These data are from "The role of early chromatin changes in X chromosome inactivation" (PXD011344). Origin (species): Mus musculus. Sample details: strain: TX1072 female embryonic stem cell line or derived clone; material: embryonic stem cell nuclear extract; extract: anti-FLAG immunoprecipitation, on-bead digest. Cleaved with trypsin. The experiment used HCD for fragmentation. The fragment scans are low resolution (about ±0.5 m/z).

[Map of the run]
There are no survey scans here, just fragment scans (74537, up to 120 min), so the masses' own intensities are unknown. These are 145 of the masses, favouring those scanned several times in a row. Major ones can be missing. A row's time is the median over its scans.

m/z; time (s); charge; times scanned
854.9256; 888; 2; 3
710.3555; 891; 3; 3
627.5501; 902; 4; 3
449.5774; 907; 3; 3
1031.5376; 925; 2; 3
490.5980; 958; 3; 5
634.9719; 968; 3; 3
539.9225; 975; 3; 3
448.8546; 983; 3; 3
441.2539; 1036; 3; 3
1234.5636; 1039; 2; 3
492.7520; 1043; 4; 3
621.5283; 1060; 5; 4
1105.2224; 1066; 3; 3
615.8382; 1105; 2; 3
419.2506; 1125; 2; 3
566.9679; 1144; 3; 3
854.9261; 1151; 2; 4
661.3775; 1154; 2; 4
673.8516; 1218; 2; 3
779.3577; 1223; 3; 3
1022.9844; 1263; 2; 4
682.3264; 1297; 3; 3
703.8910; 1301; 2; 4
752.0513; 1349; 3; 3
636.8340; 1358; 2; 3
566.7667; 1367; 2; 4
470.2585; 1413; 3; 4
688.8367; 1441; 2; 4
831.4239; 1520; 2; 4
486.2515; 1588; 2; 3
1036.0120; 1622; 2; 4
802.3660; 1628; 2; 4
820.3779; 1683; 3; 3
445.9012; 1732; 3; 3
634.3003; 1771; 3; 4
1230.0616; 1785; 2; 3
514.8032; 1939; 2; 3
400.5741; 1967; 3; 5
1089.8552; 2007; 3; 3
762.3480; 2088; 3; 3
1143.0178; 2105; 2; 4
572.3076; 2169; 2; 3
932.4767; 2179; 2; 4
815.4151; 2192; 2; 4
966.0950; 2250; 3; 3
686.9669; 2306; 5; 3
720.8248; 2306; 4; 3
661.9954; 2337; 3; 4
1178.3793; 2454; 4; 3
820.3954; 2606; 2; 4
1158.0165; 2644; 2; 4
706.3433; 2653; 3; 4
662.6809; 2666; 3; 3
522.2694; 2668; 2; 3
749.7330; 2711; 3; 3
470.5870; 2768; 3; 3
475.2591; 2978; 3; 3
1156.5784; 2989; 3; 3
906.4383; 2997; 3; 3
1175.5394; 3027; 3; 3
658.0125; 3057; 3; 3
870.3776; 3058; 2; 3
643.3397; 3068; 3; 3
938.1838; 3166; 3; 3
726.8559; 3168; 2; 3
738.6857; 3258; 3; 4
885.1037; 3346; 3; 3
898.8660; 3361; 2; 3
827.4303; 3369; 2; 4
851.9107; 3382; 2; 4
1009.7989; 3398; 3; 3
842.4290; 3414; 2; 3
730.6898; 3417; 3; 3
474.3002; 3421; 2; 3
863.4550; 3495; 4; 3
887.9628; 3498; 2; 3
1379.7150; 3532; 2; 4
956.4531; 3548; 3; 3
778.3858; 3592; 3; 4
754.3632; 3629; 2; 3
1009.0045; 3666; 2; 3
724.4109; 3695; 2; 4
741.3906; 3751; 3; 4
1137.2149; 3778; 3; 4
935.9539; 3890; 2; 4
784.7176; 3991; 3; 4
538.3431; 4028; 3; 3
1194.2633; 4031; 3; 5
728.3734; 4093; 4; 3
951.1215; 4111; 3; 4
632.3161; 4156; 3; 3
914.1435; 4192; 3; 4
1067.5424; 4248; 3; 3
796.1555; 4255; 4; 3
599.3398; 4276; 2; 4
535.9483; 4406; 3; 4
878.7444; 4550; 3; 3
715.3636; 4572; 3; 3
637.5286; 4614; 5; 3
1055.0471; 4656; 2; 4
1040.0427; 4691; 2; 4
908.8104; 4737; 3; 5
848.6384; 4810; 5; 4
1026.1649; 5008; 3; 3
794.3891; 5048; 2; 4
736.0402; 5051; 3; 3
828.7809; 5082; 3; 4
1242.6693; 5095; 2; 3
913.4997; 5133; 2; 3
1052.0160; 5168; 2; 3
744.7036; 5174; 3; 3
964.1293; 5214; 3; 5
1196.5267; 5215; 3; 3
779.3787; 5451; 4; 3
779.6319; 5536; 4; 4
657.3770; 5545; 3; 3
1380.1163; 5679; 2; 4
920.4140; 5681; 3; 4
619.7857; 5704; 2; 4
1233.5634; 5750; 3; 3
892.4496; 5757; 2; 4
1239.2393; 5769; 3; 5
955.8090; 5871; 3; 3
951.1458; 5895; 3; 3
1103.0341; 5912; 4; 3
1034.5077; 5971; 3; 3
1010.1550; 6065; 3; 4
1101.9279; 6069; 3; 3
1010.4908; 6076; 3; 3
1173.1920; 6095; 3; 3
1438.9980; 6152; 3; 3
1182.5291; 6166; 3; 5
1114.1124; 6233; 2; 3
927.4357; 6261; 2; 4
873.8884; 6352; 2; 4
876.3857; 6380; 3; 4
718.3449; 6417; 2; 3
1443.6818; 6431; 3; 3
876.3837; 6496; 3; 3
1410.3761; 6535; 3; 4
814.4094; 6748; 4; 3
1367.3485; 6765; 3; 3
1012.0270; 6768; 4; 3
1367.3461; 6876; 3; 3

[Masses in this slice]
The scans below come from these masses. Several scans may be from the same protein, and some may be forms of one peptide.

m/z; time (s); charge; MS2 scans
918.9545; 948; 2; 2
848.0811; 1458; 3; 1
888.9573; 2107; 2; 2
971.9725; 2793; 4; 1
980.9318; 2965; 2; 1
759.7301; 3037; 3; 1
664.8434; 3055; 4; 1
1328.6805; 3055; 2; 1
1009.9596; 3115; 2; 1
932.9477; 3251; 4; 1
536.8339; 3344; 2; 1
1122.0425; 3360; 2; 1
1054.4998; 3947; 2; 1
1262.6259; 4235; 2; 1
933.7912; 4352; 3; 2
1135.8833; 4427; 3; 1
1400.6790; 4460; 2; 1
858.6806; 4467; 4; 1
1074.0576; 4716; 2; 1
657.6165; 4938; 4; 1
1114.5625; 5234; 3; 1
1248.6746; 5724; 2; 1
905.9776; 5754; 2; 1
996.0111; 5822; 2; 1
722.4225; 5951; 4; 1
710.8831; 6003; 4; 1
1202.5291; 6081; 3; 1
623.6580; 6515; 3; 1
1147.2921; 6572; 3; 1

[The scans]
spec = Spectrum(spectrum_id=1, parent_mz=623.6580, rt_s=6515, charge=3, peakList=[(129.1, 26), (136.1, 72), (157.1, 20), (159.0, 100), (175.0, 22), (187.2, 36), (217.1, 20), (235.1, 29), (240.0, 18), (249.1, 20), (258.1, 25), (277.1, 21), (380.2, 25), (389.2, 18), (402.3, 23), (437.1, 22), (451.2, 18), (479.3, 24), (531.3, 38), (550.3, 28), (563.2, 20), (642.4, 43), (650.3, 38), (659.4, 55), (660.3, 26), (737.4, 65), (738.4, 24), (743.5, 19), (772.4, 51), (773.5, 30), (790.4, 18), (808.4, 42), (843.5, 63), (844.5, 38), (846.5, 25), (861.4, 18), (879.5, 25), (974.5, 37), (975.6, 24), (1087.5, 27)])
Assigned peaks:
ion	m/z
imm(Y)	136.1
y1-H2O	157.1
a2	159.0
y1	175.0
b2	187.2
y3	402.3
y4	531.3
y5	659.4
y5 isotope	660.3
y6	772.4
y6 isotope	773.5
y7	843.5
y7 isotope	844.5
y8	974.5
y8 isotope	975.6
y9	1087.5
Call: SVSTMLYLMALQELNR (very high, 99%)
From: Structural maintenance of chromosomes protein 5 (Smc5, Q8CG46)

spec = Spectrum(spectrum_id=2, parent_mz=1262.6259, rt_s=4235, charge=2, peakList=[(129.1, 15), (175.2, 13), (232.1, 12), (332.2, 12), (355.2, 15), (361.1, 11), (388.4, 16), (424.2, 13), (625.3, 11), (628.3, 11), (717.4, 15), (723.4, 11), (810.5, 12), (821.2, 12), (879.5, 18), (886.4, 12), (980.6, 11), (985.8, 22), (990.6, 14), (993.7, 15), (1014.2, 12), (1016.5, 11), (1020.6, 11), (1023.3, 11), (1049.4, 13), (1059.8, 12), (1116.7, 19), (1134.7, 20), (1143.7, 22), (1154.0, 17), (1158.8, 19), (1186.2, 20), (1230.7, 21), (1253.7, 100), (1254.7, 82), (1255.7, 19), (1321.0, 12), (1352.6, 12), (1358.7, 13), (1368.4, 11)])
Assigned peaks:
ion	m/z
y1	175.2
y2	232.1
b4	355.2
y3	361.1
b8	723.4
y7	879.5
b9	886.4
y17(2+)	985.8
y8	993.7
y11	1352.6
Call: ISGPLSPAYTGQVPYNYNQLEGR (very high, 99%)
From: Isoform 2 of Spectrin beta chain, non-erythrocytic 1 (Sptbn1, Q62261-2)

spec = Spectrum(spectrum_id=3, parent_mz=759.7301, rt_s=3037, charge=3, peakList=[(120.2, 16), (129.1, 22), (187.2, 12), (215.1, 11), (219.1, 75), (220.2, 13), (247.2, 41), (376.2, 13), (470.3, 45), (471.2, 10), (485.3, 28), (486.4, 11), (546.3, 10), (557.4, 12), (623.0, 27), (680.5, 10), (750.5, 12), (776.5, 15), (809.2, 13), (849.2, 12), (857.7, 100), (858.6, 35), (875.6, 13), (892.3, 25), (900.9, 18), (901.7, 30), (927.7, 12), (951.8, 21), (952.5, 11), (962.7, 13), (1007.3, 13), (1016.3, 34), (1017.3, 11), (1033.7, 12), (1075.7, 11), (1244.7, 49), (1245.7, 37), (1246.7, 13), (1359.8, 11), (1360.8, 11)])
Assigned peaks:
ion	m/z
y1-H2O	129.1
a2	219.1
b2	247.2
b3	376.2
y4	485.3
y4 isotope	486.4
b5-H2O	546.3
y11(2+) or b12(2+)	623.0
y12(2+)	680.5
y6	776.5
y15(2+)	809.2
y16(2+)	857.7
y7	875.6
y17(2+)	900.9
y18(2+)	951.8
y8	962.7
y19(2+)	1016.3
y9	1033.7
y11	1244.7
y11 isotope	1245.7
y12	1359.8
y12 isotope	1360.8
Call: FVETSPSGLDPNASVYQPLKK (very high, 99%)
From: Macoilin (Maco1, Q7TQE6)

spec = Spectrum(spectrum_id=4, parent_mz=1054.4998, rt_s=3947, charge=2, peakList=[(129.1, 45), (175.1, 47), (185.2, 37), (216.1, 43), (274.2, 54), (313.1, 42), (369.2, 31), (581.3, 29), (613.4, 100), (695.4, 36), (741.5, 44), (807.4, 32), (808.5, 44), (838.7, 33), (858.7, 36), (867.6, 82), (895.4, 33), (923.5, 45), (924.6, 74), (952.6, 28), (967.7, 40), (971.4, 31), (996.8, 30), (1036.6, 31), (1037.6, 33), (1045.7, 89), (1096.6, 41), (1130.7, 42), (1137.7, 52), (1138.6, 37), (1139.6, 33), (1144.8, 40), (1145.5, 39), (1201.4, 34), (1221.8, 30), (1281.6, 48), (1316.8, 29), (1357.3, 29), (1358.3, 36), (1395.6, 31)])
Assigned peaks:
ion	m/z
y1	175.1
y2	274.2
b6-H2O	695.4
y7	807.4
y16(2+) or b8-NH3	867.6
y17(2+)	924.6
precursor-H2O(2+)	1045.7
y10	1096.6
y12	1281.6
y13	1395.6
Call: FINPIQNGQCADSTMVDVR (high, 90%)
From: Transcriptional regulator ATRX (Atrx, Q61687)

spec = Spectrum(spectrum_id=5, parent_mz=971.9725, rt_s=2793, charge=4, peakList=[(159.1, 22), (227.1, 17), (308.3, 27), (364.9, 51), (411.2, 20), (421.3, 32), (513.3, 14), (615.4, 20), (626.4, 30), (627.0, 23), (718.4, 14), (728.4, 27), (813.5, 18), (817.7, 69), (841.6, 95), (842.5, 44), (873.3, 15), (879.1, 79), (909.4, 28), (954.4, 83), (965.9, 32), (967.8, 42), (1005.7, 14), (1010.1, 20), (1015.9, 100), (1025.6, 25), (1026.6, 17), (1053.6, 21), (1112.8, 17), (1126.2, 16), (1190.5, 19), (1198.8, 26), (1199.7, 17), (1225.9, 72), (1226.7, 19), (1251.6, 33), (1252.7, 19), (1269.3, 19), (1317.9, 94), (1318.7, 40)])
Assigned peaks:
ion	m/z
b2-NH3	227.1
b5(2+)	308.3
b6(2+)	364.9
b7(2+)	421.3
b9(2+)	513.3
b5	615.4
b11(2+)	626.4
b13(2+)	718.4
b6	728.4
a7	813.5
y23(3+)	817.7
b7	841.6
b7 isotope	842.5
y25(3+)	879.1
y27(3+)	954.4
precursor-H2O(4+)	967.8
y29(3+)	1015.9
b9	1025.6
b9 isotope	1026.6
y9	1053.6
y21(2+)	1112.8
b32(3+)	1126.2
y23(2+)	1225.9
b11	1251.6
b11 isotope	1252.7
y24(2+)	1269.3
y25(2+)	1317.9
Call: RSFSHLLPSPEPSPEGSYVGQHSQGLGGHYADSYLK (high, 90%)
From: Ribonucleoprotein PTB-binding 1 (Raver1, Q9CW46)

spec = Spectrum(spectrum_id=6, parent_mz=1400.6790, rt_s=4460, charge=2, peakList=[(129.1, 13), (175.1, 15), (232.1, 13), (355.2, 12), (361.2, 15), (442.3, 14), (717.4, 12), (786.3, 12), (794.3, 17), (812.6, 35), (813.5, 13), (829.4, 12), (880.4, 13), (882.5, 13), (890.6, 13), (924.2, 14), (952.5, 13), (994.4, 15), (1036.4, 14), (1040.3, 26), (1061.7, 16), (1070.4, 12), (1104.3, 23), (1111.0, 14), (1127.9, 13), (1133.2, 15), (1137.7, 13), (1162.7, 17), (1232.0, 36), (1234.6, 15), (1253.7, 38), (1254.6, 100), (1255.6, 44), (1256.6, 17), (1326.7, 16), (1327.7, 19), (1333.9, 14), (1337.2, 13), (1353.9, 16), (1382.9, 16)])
Assigned peaks:
ion	m/z
y1	175.1
y2	232.1
y3	361.2
y6	717.4
y7	880.4
y8	994.4
y10	1254.6
y10 isotope	1255.6
Call: TSSISGPLSPAYTGQVPYNYNQ[+0.9840]LEGR (low, 50%); else TSSISGPLSPAYTGQVPYNYN[+0.9840]QLEGR (low, 40%)
From: Isoform 2 of Spectrin beta chain, non-erythrocytic 1 (Sptbn1, Q62261-2)

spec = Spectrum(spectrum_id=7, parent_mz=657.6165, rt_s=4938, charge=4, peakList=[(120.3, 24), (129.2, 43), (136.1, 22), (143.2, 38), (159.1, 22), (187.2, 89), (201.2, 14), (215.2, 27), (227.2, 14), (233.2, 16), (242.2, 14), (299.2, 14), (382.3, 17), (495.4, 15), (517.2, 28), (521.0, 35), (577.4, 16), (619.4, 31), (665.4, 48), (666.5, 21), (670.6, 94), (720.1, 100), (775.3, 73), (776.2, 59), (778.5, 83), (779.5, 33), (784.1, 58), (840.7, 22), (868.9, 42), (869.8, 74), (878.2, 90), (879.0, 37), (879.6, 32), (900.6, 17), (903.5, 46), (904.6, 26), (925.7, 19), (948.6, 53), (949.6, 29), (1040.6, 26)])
Assigned peaks:
ion	m/z
b3	382.3
b4	495.4
y9(2+)	521.0
y10(2+)	577.4
y5	619.4
b6	665.4
b6 isotope	666.5
y12(2+)	670.6
y13(2+)	720.1
b7	778.5
b7 isotope	779.5
y14(2+)	784.1
y15(2+)	840.7
y16(2+)	868.9
y8	903.5
y8 isotope	904.6
y17(2+)	925.7
b9 or b18(2+)	948.6
y9	1040.6
Call: MHILLGLLGLQVGELHGNLSQTQR (very high, 99%)
From: Probable ATP-dependent RNA helicase DDX27 (Ddx27, Q921N6)

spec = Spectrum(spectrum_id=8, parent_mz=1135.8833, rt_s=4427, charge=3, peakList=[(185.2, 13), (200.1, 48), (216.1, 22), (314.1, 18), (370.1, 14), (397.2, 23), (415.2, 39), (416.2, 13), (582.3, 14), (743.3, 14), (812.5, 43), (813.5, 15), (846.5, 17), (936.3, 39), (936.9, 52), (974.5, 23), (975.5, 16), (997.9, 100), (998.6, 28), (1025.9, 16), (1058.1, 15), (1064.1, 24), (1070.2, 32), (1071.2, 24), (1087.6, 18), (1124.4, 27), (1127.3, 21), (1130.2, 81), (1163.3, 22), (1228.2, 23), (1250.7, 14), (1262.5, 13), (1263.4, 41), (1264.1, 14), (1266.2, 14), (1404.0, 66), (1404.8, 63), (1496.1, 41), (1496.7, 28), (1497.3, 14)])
Assigned peaks:
ion	m/z
b2	200.1
b3	314.1
b4-H2O	397.2
b4	415.2
b4 isotope	416.2
b6-NH3	582.3
y8	846.5
y26(3+)	936.3
y9	974.5
y9 isotope	975.5
y28(3+)	997.9
y19(2+)	1070.2
y10	1087.6
y20(2+)	1127.3
y21(2+)	1163.3
y11	1250.7
y23(2+)	1262.5
y26(2+)	1404.0
y28(2+)	1496.1
Call: AQNTPSPGQAQADSSSLEQEKYLQAVVSSMPR via the M+1 peak (low, 60%); else AQNTPSPGQAQ[+0.9840]ADSSSLEQEKYLQAVVSSMPR (very low, 15%); else AQNTPSPGQ[+0.9840]AQADSSSLEQEKYLQAVVSSMPR (very low, 10%)
From: Myotubularin-related protein 5 (Sbf1, Q6ZPE2)

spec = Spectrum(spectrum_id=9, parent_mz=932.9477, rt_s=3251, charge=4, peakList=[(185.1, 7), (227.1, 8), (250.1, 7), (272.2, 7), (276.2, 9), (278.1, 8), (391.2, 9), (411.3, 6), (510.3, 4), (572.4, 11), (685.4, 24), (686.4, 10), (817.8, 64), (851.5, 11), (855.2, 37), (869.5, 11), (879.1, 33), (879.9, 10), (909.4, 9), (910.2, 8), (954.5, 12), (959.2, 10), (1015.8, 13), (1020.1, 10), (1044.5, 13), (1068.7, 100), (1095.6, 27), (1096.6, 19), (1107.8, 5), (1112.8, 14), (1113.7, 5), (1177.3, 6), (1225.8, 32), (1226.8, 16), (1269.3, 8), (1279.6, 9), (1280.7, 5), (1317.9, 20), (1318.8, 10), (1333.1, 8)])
Compared with scan 5, the neutral mass is about 156.10 Da lighter. Recurring here: that scan's y21(2+), y23(2+), y23(3+), y24(2+), y25(2+), y25(3+), y27(3+) and y29(3+). Moved by the same mass: that scan's b6 to 572.4 (b5 here), b7 to 685.4 (b6 here), b9 to 869.5 (b8 here), b11 to 1095.6 (b10 here).
Assigned peaks:
ion	m/z
y4	510.3
b5	572.4
b6	685.4
b6 isotope	686.4
y23(3+)	817.8
b8-H2O	851.5
b8	869.5
y25(3+)	879.1
y17(2+)	909.4
y27(3+)	954.5
y18(2+)	959.2
y29(3+)	1015.8
b10	1095.6
b10 isotope	1096.6
y21(2+)	1112.8
y22(2+)	1177.3
y23(2+)	1225.8
y24(2+)	1269.3
b12	1279.6
y12	1280.7
y25(2+)	1317.9
Call: SFSHLLPSPEPSPEGSYVGQHSQGLGGHYADSYLK (high, 90%)
From: Ribonucleoprotein PTB-binding 1 (Raver1, Q9CW46)

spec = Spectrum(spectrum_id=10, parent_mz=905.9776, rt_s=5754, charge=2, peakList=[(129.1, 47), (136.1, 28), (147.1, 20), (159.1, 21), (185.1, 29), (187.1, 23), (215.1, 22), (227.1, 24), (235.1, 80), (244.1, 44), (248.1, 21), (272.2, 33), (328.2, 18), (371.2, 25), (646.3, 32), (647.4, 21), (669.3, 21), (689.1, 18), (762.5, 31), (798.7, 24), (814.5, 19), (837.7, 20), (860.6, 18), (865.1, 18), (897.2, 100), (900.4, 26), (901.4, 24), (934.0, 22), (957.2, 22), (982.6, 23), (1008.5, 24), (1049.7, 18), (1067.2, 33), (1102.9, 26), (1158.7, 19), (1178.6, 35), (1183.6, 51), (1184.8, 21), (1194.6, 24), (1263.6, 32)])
Assigned peaks:
ion	m/z
y1-H2O	129.1
y1	147.1
y2-NH3	227.1
b2	235.1
y2	244.1
y6	646.3
y12(2+)	689.1
y15(2+)	837.7
precursor-H2O(2+)	897.2
y11	1263.6
Call: HPSIIFIDELDALCPK (high, 90%)
From: ATPase family gene 2 protein homolog A (Afg2a, Q3UMC0)

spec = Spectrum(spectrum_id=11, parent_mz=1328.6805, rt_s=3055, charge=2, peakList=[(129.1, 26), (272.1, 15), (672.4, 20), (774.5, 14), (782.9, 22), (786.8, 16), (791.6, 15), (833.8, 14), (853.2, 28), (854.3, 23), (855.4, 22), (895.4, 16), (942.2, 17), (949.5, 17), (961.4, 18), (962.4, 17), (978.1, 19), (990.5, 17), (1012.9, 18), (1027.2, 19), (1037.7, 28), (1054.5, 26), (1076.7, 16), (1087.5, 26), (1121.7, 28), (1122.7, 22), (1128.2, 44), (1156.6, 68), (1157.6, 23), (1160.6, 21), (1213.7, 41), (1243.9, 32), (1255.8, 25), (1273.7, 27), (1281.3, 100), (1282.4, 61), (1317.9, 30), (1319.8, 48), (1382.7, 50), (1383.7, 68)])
Assigned peaks:
ion	m/z
y1-H2O	129.1
b9 or y7-NH3	774.5
y7	791.6
y19(2+)	942.2
b11	990.5
y23(2+)	1128.2
y11	1156.6
y11 isotope	1157.6
b13	1160.6
y12	1213.7
y26(2+)	1243.9
b27(2+) or b14-H2O	1255.8
b14	1273.7
precursor-H2O(2+)	1319.8
y14	1383.7
Call: AVGSSPMGSSEGLLGLGPGPNGHSHLLK (high, 90%)
From: Ribonucleoprotein PTB-binding 1 (Raver1, Q9CW46)

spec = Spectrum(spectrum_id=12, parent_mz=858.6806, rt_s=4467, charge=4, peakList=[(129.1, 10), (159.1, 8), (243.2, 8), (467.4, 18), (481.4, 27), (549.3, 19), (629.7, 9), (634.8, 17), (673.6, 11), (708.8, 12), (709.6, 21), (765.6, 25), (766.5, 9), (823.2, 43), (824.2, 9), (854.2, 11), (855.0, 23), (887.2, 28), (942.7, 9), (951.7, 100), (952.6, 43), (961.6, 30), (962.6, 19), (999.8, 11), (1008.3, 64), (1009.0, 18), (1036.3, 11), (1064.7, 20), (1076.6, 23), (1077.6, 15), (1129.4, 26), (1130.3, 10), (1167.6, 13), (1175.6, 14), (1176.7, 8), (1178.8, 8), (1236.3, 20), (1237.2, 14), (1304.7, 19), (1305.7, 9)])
Assigned peaks: none made
Call: no peptide assigned

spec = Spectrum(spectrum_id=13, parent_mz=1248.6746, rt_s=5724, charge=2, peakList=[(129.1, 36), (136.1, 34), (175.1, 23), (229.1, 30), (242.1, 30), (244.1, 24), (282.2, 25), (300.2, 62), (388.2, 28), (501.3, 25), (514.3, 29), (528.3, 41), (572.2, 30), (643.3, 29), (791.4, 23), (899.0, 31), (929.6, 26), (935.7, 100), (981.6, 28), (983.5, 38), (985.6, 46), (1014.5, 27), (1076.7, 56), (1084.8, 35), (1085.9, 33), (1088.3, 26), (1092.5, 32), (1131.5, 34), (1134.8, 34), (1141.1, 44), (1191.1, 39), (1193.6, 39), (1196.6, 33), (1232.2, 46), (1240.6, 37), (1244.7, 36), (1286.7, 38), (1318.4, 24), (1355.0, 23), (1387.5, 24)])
Assigned peaks:
ion	m/z
y1-H2O	129.1
b2	229.1
y2-H2O	242.1
b3-H2O	282.2
b3	300.2
y3	388.2
y4	501.3
b5	528.3
y17(2+)	935.7
y10	1084.8
y21(2+)	1134.8
b11-NH3	1193.6
y12	1286.7
Call: EVAIDVPNVSWSDIGGLENIKLK (high, 90%)
From: ATPase family gene 2 protein homolog A (Afg2a, Q3UMC0)

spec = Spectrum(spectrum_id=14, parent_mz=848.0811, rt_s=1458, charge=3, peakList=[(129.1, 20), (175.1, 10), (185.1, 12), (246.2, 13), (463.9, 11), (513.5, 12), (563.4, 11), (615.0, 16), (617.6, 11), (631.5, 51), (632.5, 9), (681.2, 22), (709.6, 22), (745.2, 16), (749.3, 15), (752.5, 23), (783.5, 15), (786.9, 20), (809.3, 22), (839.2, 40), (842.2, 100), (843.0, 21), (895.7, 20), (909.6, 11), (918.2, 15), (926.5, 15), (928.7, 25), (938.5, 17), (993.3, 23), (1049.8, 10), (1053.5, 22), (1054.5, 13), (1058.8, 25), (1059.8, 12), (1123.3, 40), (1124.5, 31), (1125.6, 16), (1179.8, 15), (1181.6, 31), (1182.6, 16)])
Assigned peaks: none made
Call: no confident match

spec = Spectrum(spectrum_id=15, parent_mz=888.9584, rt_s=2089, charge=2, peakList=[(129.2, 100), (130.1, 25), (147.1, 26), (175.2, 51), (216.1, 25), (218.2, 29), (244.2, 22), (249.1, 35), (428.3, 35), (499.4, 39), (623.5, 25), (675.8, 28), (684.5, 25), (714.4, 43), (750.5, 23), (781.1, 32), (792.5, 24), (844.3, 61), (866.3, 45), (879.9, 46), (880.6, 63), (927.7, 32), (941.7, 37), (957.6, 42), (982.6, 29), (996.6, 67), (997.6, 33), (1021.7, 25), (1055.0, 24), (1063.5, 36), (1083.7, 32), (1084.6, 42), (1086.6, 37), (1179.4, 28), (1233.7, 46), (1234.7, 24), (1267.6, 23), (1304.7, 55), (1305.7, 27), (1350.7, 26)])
Assigned peaks:
ion	m/z
y1	175.2
y13-H2O(2+)	750.5
a7	792.5
precursor-H2O(2+)	879.9
y8	957.6
y9	1086.6
y10	1233.7
y10 isotope	1234.7
y11	1304.7
y11 isotope	1305.7
Call: KMNVAFEEQNAVLQR (high, 90%)
From: SWI/SNF-related matrix-associated actin-dependent regulator of chromatin subfamily E member 1-related (Hmg20b, Q9Z104)

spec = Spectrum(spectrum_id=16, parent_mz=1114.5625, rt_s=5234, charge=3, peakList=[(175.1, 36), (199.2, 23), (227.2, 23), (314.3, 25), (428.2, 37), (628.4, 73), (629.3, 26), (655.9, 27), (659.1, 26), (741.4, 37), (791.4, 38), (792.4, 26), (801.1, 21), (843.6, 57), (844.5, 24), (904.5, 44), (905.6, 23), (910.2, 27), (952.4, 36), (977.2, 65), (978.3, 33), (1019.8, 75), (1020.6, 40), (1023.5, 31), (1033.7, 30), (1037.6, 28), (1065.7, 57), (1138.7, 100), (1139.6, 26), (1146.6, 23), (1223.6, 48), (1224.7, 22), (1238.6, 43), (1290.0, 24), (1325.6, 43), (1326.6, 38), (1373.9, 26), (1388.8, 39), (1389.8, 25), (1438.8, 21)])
Assigned peaks:
ion	m/z
y1	175.1
a2	199.2
b2	227.2
b3	314.3
y4	428.2
y7	741.4
y15(2+)	843.6
y8	904.5
y8 isotope	905.6
b9	952.4
y18(2+)	977.2
a10	1037.6
b10	1065.7
y21(2+)	1138.7
y11	1223.6
y11 isotope	1224.7
y25(2+)	1373.9
b13	1388.8
b13 isotope	1389.8
Call: LLSPIASNRLPPEPGLPDSYGFDYPTDVGPR via the M+1 peak (very low, 25%); else LLSPIASN[+0.9840]RLPPEPGLPDSYGFDYPTDVGPR (very low, 10%)
From: Ribonucleoprotein PTB-binding 1 (Raver1, Q9CW46), if the peptide is right

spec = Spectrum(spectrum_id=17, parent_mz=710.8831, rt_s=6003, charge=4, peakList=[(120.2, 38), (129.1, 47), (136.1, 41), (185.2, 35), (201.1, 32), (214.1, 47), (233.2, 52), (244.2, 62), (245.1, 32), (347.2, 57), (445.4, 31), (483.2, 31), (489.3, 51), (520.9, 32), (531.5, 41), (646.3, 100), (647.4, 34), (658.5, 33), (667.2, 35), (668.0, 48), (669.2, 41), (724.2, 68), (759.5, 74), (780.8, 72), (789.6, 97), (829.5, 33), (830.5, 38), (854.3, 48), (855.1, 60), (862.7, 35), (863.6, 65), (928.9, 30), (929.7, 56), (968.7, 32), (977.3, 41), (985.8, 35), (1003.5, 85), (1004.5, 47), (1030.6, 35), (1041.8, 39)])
Assigned peaks:
ion	m/z
imm(F)	120.2
y1-H2O	129.1
a2	214.1
y2	244.2
y3	347.2
b13(3+)	489.3
y5	531.5
y6	646.3
y6 isotope	647.4
y7	759.5
b14(2+)	789.6
b17(2+)	977.3
y9	1003.5
y9 isotope	1004.5
b9	1030.6
b18(2+)	1041.8
Call: QIFAEATLRHPSIIFIDELDALCPK (high, 90%)
From: ATPase family gene 2 protein homolog A (Afg2a, Q3UMC0)

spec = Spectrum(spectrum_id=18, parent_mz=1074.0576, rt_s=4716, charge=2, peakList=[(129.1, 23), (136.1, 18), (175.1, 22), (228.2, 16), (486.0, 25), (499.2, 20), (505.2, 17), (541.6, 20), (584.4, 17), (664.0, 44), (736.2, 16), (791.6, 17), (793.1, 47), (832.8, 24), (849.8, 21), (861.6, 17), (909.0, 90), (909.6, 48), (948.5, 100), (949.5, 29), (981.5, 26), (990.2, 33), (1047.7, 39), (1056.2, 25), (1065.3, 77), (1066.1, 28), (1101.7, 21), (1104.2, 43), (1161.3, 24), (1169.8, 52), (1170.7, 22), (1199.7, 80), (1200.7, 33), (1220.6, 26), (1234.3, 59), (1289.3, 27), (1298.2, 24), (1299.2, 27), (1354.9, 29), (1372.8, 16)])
Assigned peaks:
ion	m/z
a1	129.1
y1	175.1
a2	228.2
y5	505.2
y17(2+)	861.6
y10	948.5
y10 isotope	949.5
precursor-H2O(2+)	1065.3
b11	1199.7
b11 isotope	1200.7
Call: RVVASLLTLMDGIGSEGSEGR (low, 60%)
From: ATPase family gene 2 protein homolog A (Afg2a, Q3UMC0), if the peptide is right

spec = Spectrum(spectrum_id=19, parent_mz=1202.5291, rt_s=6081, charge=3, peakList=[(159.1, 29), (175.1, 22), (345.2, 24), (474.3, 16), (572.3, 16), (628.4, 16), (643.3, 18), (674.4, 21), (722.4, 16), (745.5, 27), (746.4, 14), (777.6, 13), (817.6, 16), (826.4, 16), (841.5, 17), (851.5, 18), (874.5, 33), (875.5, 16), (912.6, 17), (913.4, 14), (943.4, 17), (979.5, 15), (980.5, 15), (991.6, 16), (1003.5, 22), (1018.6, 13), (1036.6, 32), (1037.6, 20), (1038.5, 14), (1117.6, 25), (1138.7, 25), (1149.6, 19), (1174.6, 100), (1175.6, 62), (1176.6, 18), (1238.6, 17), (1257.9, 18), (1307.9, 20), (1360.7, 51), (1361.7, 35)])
Assigned peaks:
ion	m/z
b4	345.2
b7-H2O	643.3
b20(2+)	912.6
y24(2+) or b26(2+)	1257.9
Call: AADSTSQSGKASSSDSSGVIDLTMDDEESGTTQDPK via the M+1 peak (low, 50%)
From: Activating transcription factor 7-interacting protein 1 (Atf7ip, Q7TT18), if the peptide is right

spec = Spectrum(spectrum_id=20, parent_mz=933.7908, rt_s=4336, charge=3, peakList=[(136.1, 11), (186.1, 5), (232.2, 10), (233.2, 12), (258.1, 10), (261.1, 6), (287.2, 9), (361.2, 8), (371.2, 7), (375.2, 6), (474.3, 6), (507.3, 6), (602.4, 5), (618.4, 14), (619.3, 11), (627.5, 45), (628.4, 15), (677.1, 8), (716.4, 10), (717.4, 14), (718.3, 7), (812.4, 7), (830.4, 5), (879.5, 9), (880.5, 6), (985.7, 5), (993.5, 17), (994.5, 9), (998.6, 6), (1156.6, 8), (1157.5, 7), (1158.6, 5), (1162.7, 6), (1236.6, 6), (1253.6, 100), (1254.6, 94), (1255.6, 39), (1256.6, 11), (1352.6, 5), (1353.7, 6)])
Compared with scan 2, this peptide measures about 275.11 Da heavier. The peaks in common include that scan's y2, y3, y7, y8, y11 and y17(2+). Moved by the same mass: scan 2's b8 to 998.6 (b11 here).
Assigned peaks:
ion	m/z
imm(Y)	136.1
y2	232.2
b3-H2O	258.1
y3	361.2
b4-H2O	371.2
y4	474.3
y5	602.4
y10(2+)	627.5
y11(2+)	677.1
y6	716.4
b9-H2O	812.4
b9	830.4
y7	879.5
y7 isotope	880.5
y17(2+)	985.7
y8	993.5
y8 isotope	994.5
b11	998.6
y9	1156.6
y9 isotope	1157.5
y21(2+)	1162.7
y10-NH3	1236.6
y10	1253.6
y10 isotope	1254.6
y11	1352.6
Call: TSSISGPLSPAYTGQVPYNYNQLEGR (very high, 98%)
From: Isoform 2 of Spectrin beta chain, non-erythrocytic 1 (Sptbn1, Q62261-2)

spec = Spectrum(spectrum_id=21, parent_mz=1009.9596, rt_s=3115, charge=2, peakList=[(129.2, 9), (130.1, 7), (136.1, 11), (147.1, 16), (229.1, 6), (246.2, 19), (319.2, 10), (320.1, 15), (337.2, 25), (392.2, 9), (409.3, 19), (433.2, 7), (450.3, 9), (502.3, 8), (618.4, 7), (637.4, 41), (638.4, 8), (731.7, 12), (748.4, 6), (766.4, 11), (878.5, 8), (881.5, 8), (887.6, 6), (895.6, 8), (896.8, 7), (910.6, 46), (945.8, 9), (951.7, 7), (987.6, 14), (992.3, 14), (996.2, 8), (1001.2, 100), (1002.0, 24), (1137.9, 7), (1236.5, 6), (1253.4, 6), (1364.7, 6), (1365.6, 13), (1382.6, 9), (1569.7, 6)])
Assigned peaks:
ion	m/z
imm(Y)	136.1
b3-NH3	229.1
b3	246.2
y3-NH3 or b4-NH3	392.2
y3 or b4	409.3
y11-H2O(2+)	618.4
y5	637.4
y5 isotope	638.4
b7-H2O	748.4
b7	766.4
y15-H2O(2+)	878.5
b8	881.5
y15(2+)	887.6
y8	910.6
precursor-H2O(2+)	1001.2
y11-NH3	1236.5
b13-H2O	1364.7
b13-NH3	1365.6
b13	1382.6
Call: GSTYSNRDIDGLCLDFSR (high, 90%)
From: 3'-5' exoribonuclease HELZ2 (Helz2, E9QAM5)

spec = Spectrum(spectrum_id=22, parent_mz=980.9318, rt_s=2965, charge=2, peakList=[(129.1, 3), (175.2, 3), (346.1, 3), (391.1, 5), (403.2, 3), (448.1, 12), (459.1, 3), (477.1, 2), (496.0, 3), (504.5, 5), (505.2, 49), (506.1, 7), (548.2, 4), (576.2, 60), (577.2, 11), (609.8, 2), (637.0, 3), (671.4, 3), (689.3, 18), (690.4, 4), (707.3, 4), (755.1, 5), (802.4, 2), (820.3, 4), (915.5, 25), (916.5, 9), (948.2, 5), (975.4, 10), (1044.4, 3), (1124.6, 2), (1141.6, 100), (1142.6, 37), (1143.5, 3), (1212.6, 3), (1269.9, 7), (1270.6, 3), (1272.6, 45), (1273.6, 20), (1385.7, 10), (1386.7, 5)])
Assigned peaks: none made
Call: unassigned

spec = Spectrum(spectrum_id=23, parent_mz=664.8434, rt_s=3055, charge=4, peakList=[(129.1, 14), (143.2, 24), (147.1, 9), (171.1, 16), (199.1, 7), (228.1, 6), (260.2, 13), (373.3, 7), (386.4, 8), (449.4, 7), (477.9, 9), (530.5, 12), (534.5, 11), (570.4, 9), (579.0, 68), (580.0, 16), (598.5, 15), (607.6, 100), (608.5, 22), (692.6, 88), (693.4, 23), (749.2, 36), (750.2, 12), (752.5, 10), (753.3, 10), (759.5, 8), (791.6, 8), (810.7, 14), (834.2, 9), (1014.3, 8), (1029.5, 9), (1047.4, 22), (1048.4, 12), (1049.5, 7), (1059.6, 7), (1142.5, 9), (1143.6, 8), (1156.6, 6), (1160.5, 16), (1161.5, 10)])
The same neutral mass as scan 11, at another charge and at about the same time. Recurring here: scan 11's b13, y7 and y11.
Assigned peaks:
ion	m/z
y1-H2O	129.1
a2	143.2
y1	147.1
b2	171.1
b3	228.1
y2	260.2
y3	373.3
y10(2+)	530.5
y11(2+)	579.0
y12(2+)	607.6
y14(2+)	692.6
y15(2+)	749.2
y23(3+)	752.5
y7	791.6
y25(3+)	810.7
y17(2+)	834.2
y21(2+)	1014.3
b12	1047.4
b12 isotope	1048.4
y10	1059.6
b13-H2O or b25(2+)	1142.5
y11	1156.6
b13	1160.5
b13 isotope	1161.5
Call: AVGSSPMGSSEGLLGLGPGPNGHSHLLK (very high, 99%)
From: Ribonucleoprotein PTB-binding 1 (Raver1, Q9CW46)

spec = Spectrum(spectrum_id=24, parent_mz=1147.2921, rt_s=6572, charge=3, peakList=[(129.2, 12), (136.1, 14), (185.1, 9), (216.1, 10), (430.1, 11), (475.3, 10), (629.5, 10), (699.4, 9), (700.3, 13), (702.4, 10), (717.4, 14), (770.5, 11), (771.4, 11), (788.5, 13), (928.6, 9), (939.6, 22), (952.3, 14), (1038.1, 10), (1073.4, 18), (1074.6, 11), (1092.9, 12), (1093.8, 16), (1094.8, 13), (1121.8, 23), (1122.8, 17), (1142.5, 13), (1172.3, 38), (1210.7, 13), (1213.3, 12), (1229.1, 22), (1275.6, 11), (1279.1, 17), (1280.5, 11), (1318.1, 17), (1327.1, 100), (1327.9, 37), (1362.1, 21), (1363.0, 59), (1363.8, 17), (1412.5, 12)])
Assigned peaks:
ion	m/z
y1-H2O	129.2
b2	216.1
y4	475.3
b7-H2O	699.4
b7-NH3	700.3
y6	702.4
b7	717.4
b8	788.5
y8	928.6
y17(2+)	952.3
y21(2+)	1121.8
y22(2+)	1172.3
y23(2+)	1229.1
y25(2+)	1327.1
y26(2+)	1362.1
Call: SQSNSNVAPVITGPGQPLNHSELAILLNLLQSK (high, 90%)
From: Cyclin-dependent kinase 13 (Cdk13, Q69ZA1)

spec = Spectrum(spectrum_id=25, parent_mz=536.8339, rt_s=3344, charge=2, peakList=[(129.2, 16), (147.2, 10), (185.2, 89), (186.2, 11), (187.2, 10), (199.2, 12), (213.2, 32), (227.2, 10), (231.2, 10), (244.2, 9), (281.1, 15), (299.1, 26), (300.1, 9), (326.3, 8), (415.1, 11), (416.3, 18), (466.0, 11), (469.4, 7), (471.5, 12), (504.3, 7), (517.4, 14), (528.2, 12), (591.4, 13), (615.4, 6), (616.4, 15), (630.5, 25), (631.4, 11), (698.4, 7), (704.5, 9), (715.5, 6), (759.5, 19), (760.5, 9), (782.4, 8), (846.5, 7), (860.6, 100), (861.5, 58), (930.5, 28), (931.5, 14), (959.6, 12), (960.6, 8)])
Assigned peaks:
ion	m/z
y1-H2O	129.2
y1	147.2
a2	185.2
b2	213.2
y4	416.3
y9-H2O(2+)	471.5
y5	517.4
y6	630.5
y6 isotope	631.4
y7	759.5
y7 isotope	760.5
y8	860.6
y8 isotope	861.5
y9	959.6
y9 isotope	960.6
Call: LVTELTGLVK (very high, 99%)
From: Structural maintenance of chromosomes protein 5 (Smc5, Q8CG46)

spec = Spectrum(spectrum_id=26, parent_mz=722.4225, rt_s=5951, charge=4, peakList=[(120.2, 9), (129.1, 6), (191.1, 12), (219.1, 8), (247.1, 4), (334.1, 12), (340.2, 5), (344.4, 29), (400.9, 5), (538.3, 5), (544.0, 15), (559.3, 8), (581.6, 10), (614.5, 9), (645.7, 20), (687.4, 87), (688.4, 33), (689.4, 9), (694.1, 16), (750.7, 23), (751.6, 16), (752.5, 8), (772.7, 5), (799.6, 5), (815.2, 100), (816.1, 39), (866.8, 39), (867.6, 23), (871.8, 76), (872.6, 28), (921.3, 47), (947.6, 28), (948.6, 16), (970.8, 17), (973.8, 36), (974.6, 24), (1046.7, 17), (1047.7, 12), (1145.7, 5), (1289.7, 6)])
Assigned peaks:
ion	m/z
imm(F)	120.2
y1-H2O	129.1
y6(2+)	344.4
y7(2+)	400.9
b15(3+)	544.0
b16(3+)	581.6
b17(3+)	614.5
b12(2+)	645.7
y6	687.4
y6 isotope	688.4
b13(2+)	694.1
b14(2+)	750.7
y14(2+)	799.6
b15(2+)	815.2
b16(2+)	871.8
b17(2+)	921.3
y8	947.6
y8 isotope	948.6
b18(2+)	970.8
y9	1046.7
y9 isotope	1047.7
y10	1145.7
b12	1289.7
Call: KAQLVVIAHDVDPIELVVFLPALCRK (very high, 99%)
From: Large ribosomal subunit protein eL8 (Rpl7a, P12970)

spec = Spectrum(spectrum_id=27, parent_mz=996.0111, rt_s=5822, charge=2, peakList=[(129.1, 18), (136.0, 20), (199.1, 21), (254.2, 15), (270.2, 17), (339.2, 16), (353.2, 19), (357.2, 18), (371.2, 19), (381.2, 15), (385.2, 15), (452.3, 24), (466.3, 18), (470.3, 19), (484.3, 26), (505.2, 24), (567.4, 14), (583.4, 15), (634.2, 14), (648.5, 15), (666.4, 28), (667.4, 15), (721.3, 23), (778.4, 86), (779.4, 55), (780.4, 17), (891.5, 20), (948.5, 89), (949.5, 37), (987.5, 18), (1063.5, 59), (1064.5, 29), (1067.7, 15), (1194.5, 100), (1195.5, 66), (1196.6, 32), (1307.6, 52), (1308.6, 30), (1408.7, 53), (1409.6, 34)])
Assigned peaks:
ion	m/z
b2	199.1
b3	270.2
b4-H2O	339.2
b4	357.2
b5-H2O	452.3
b5	470.3
y5	505.2
b6	583.4
y6	634.2
b7-H2O	666.4
b7-H2O isotope	667.4
y7	721.3
y8	778.4
y8 isotope	779.4
y9	891.5
y10	948.5
y10 isotope	949.5
y11	1063.5
y11 isotope	1064.5
y12	1194.5
y12 isotope	1195.5
y13	1307.6
y13 isotope	1308.6
y14	1408.7
y14 isotope	1409.6
Call: VVASLLTLMDGIGSEGSEGR (very high, 99%)
From: ATPase family gene 2 protein homolog A (Afg2a, Q3UMC0)

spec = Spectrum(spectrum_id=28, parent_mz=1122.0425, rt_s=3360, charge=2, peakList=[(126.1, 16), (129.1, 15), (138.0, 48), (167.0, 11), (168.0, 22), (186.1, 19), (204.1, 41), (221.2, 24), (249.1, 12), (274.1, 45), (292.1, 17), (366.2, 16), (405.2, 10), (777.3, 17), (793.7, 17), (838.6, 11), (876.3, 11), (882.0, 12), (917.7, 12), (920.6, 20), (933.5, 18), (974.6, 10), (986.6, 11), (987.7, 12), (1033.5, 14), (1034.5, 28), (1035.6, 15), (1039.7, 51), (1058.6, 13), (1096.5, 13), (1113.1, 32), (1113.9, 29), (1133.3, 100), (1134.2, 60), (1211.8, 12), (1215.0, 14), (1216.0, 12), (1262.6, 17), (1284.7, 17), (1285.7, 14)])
Assigned peaks:
ion	m/z
a2	249.1
b3	405.2
y8	777.3
y16(2+)	838.6
y9	876.3
y10	933.5
y11	1034.5
y11 isotope	1035.6
b8	1096.5
precursor-H2O(2+)	1113.1
y13	1284.7
y13 isotope	1285.7
Call: LYQYYLDHLTGVGNSTEGGR (high, 90%)
From: Transcriptional regulator ATRX (Atrx, Q61687)

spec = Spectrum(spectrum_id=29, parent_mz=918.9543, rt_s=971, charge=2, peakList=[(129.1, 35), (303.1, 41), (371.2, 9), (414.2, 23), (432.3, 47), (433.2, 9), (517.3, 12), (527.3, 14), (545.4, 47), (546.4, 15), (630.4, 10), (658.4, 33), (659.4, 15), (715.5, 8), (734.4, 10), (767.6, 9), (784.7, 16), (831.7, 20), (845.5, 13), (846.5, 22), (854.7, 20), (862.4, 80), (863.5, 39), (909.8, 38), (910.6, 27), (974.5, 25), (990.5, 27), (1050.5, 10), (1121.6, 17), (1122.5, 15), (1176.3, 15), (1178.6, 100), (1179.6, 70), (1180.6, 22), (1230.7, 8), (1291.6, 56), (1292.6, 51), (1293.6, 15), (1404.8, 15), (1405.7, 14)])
Assigned peaks:
ion	m/z
y1-H2O	129.1
b3 or y2	303.1
b4-H2O	414.2
b4	432.3
b4 isotope	433.2
a5	517.3
b5-H2O	527.3
b5	545.4
b5 isotope	546.4
a6	630.4
b6	658.4
b6 isotope	659.4
b7	715.5
y13(2+) or b14(2+)	767.6
y14(2+)	831.7
b15(2+) or y7-NH3	845.5
b8	846.5
y7	862.4
y7 isotope	863.5
precursor-H2O(2+)	909.8
b9	974.5
y8	990.5
y9	1121.6
y9 isotope	1122.5
y10	1178.6
y10 isotope	1179.6
y11	1291.6
y11 isotope	1292.6
y12	1404.8
y12 isotope	1405.7
Call: SSKEILGMQPSEMDRK via the M+1 peak (high, 90%)
From: Sickle tail protein (Skt, A2AQ25)

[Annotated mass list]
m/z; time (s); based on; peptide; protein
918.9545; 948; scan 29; SSKEILGMQPSEMDRK via the M+1 peak; Skt
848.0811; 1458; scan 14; not assigned; -
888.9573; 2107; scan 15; KMNVAFEEQNAVLQR; Hmg20b
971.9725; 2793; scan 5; RSFSHLLPSPEPSPEGSYVGQHSQGLGGHYADSYLK; Raver1
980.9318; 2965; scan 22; not assigned; -
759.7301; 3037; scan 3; FVETSPSGLDPNASVYQPLKK; Maco1
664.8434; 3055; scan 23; AVGSSPMGSSEGLLGLGPGPNGHSHLLK; Raver1
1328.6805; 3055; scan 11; AVGSSPMGSSEGLLGLGPGPNGHSHLLK; Raver1
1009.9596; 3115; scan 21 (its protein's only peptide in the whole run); GSTYSNRDIDGLCLDFSR; Helz2 (rests on one peptide)
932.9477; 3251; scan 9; SFSHLLPSPEPSPEGSYVGQHSQGLGGHYADSYLK; Raver1
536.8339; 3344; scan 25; LVTELTGLVK; Smc5
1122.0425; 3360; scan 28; LYQYYLDHLTGVGNSTEGGR; Atrx
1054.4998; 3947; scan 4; FINPIQNGQCADSTMVDVR; Atrx
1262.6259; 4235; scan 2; ISGPLSPAYTGQVPYNYNQLEGR; Sptbn1
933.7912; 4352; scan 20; TSSISGPLSPAYTGQVPYNYNQLEGR; Sptbn1
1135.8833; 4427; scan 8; AQNTPSPGQAQADSSSLEQEKYLQAVVSSMPR via the M+1 peak (modification uncertain); Sbf1
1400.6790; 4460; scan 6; TSSISGPLSPAYTGQVPYNYNQ[+0.9840]LEGR (site uncertain); Sptbn1
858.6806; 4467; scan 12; not assigned; -
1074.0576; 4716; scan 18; RVVASLLTLMDGIGSEGSEGR (uncertain); Afg2a, if the peptide is right
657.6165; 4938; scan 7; MHILLGLLGLQVGELHGNLSQTQR; Ddx27
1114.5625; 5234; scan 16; LLSPIASNRLPPEPGLPDSYGFDYPTDVGPR via the M+1 peak (only a guess); Raver1, if the peptide is right
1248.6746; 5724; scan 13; EVAIDVPNVSWSDIGGLENIKLK; Afg2a
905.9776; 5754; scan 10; HPSIIFIDELDALCPK; Afg2a
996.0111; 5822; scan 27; VVASLLTLMDGIGSEGSEGR; Afg2a
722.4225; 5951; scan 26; KAQLVVIAHDVDPIELVVFLPALCRK; Rpl7a
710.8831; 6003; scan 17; QIFAEATLRHPSIIFIDELDALCPK; Afg2a
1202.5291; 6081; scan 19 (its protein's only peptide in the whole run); AADSTSQSGKASSSDSSGVIDLTMDDEESGTTQDPK via the M+1 peak (uncertain); Atf7ip, if the peptide is right (rests on one peptide)
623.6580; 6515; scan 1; SVSTMLYLMALQELNR; Smc5
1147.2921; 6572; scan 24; SQSNSNVAPVITGPGQPLNHSELAILLNLLQSK; Cdk13

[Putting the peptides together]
- Scans 1 and 25: 2 peptides of Structural maintenance of chromosomes protein 5 (Smc5, Q8CG46). These scans cover residues 749-758 and 997-1012 of its 1101 residues.
- Scans 2, 6 and 20: 2 peptides of Isoform 2 of Spectrin beta chain, non-erythrocytic 1 (Sptbn1, Q62261-2). These scans cover residues 6-31 of its 2154 residues.
- Scans 4 and 28: 2 peptides of Transcriptional regulator ATRX (Atrx, Q61687). These scans cover residues 1765-1783 and 1831-1850 of its 2476 residues.
- Scans 5, 9, 11 and 23: 3 peptides of Ribonucleoprotein PTB-binding 1 (Raver1, Q9CW46). These scans cover residues 673-700 and 708-743 of its 748 residues. Scan 16 may belong here too.
- Scans 10, 13, 17 and 27: 4 peptides of ATPase family gene 2 protein homolog A (Afg2a, Q3UMC0). These scans cover residues 437-461, 473-492 and 616-638 of its 893 residues. Scan 18 may belong here too.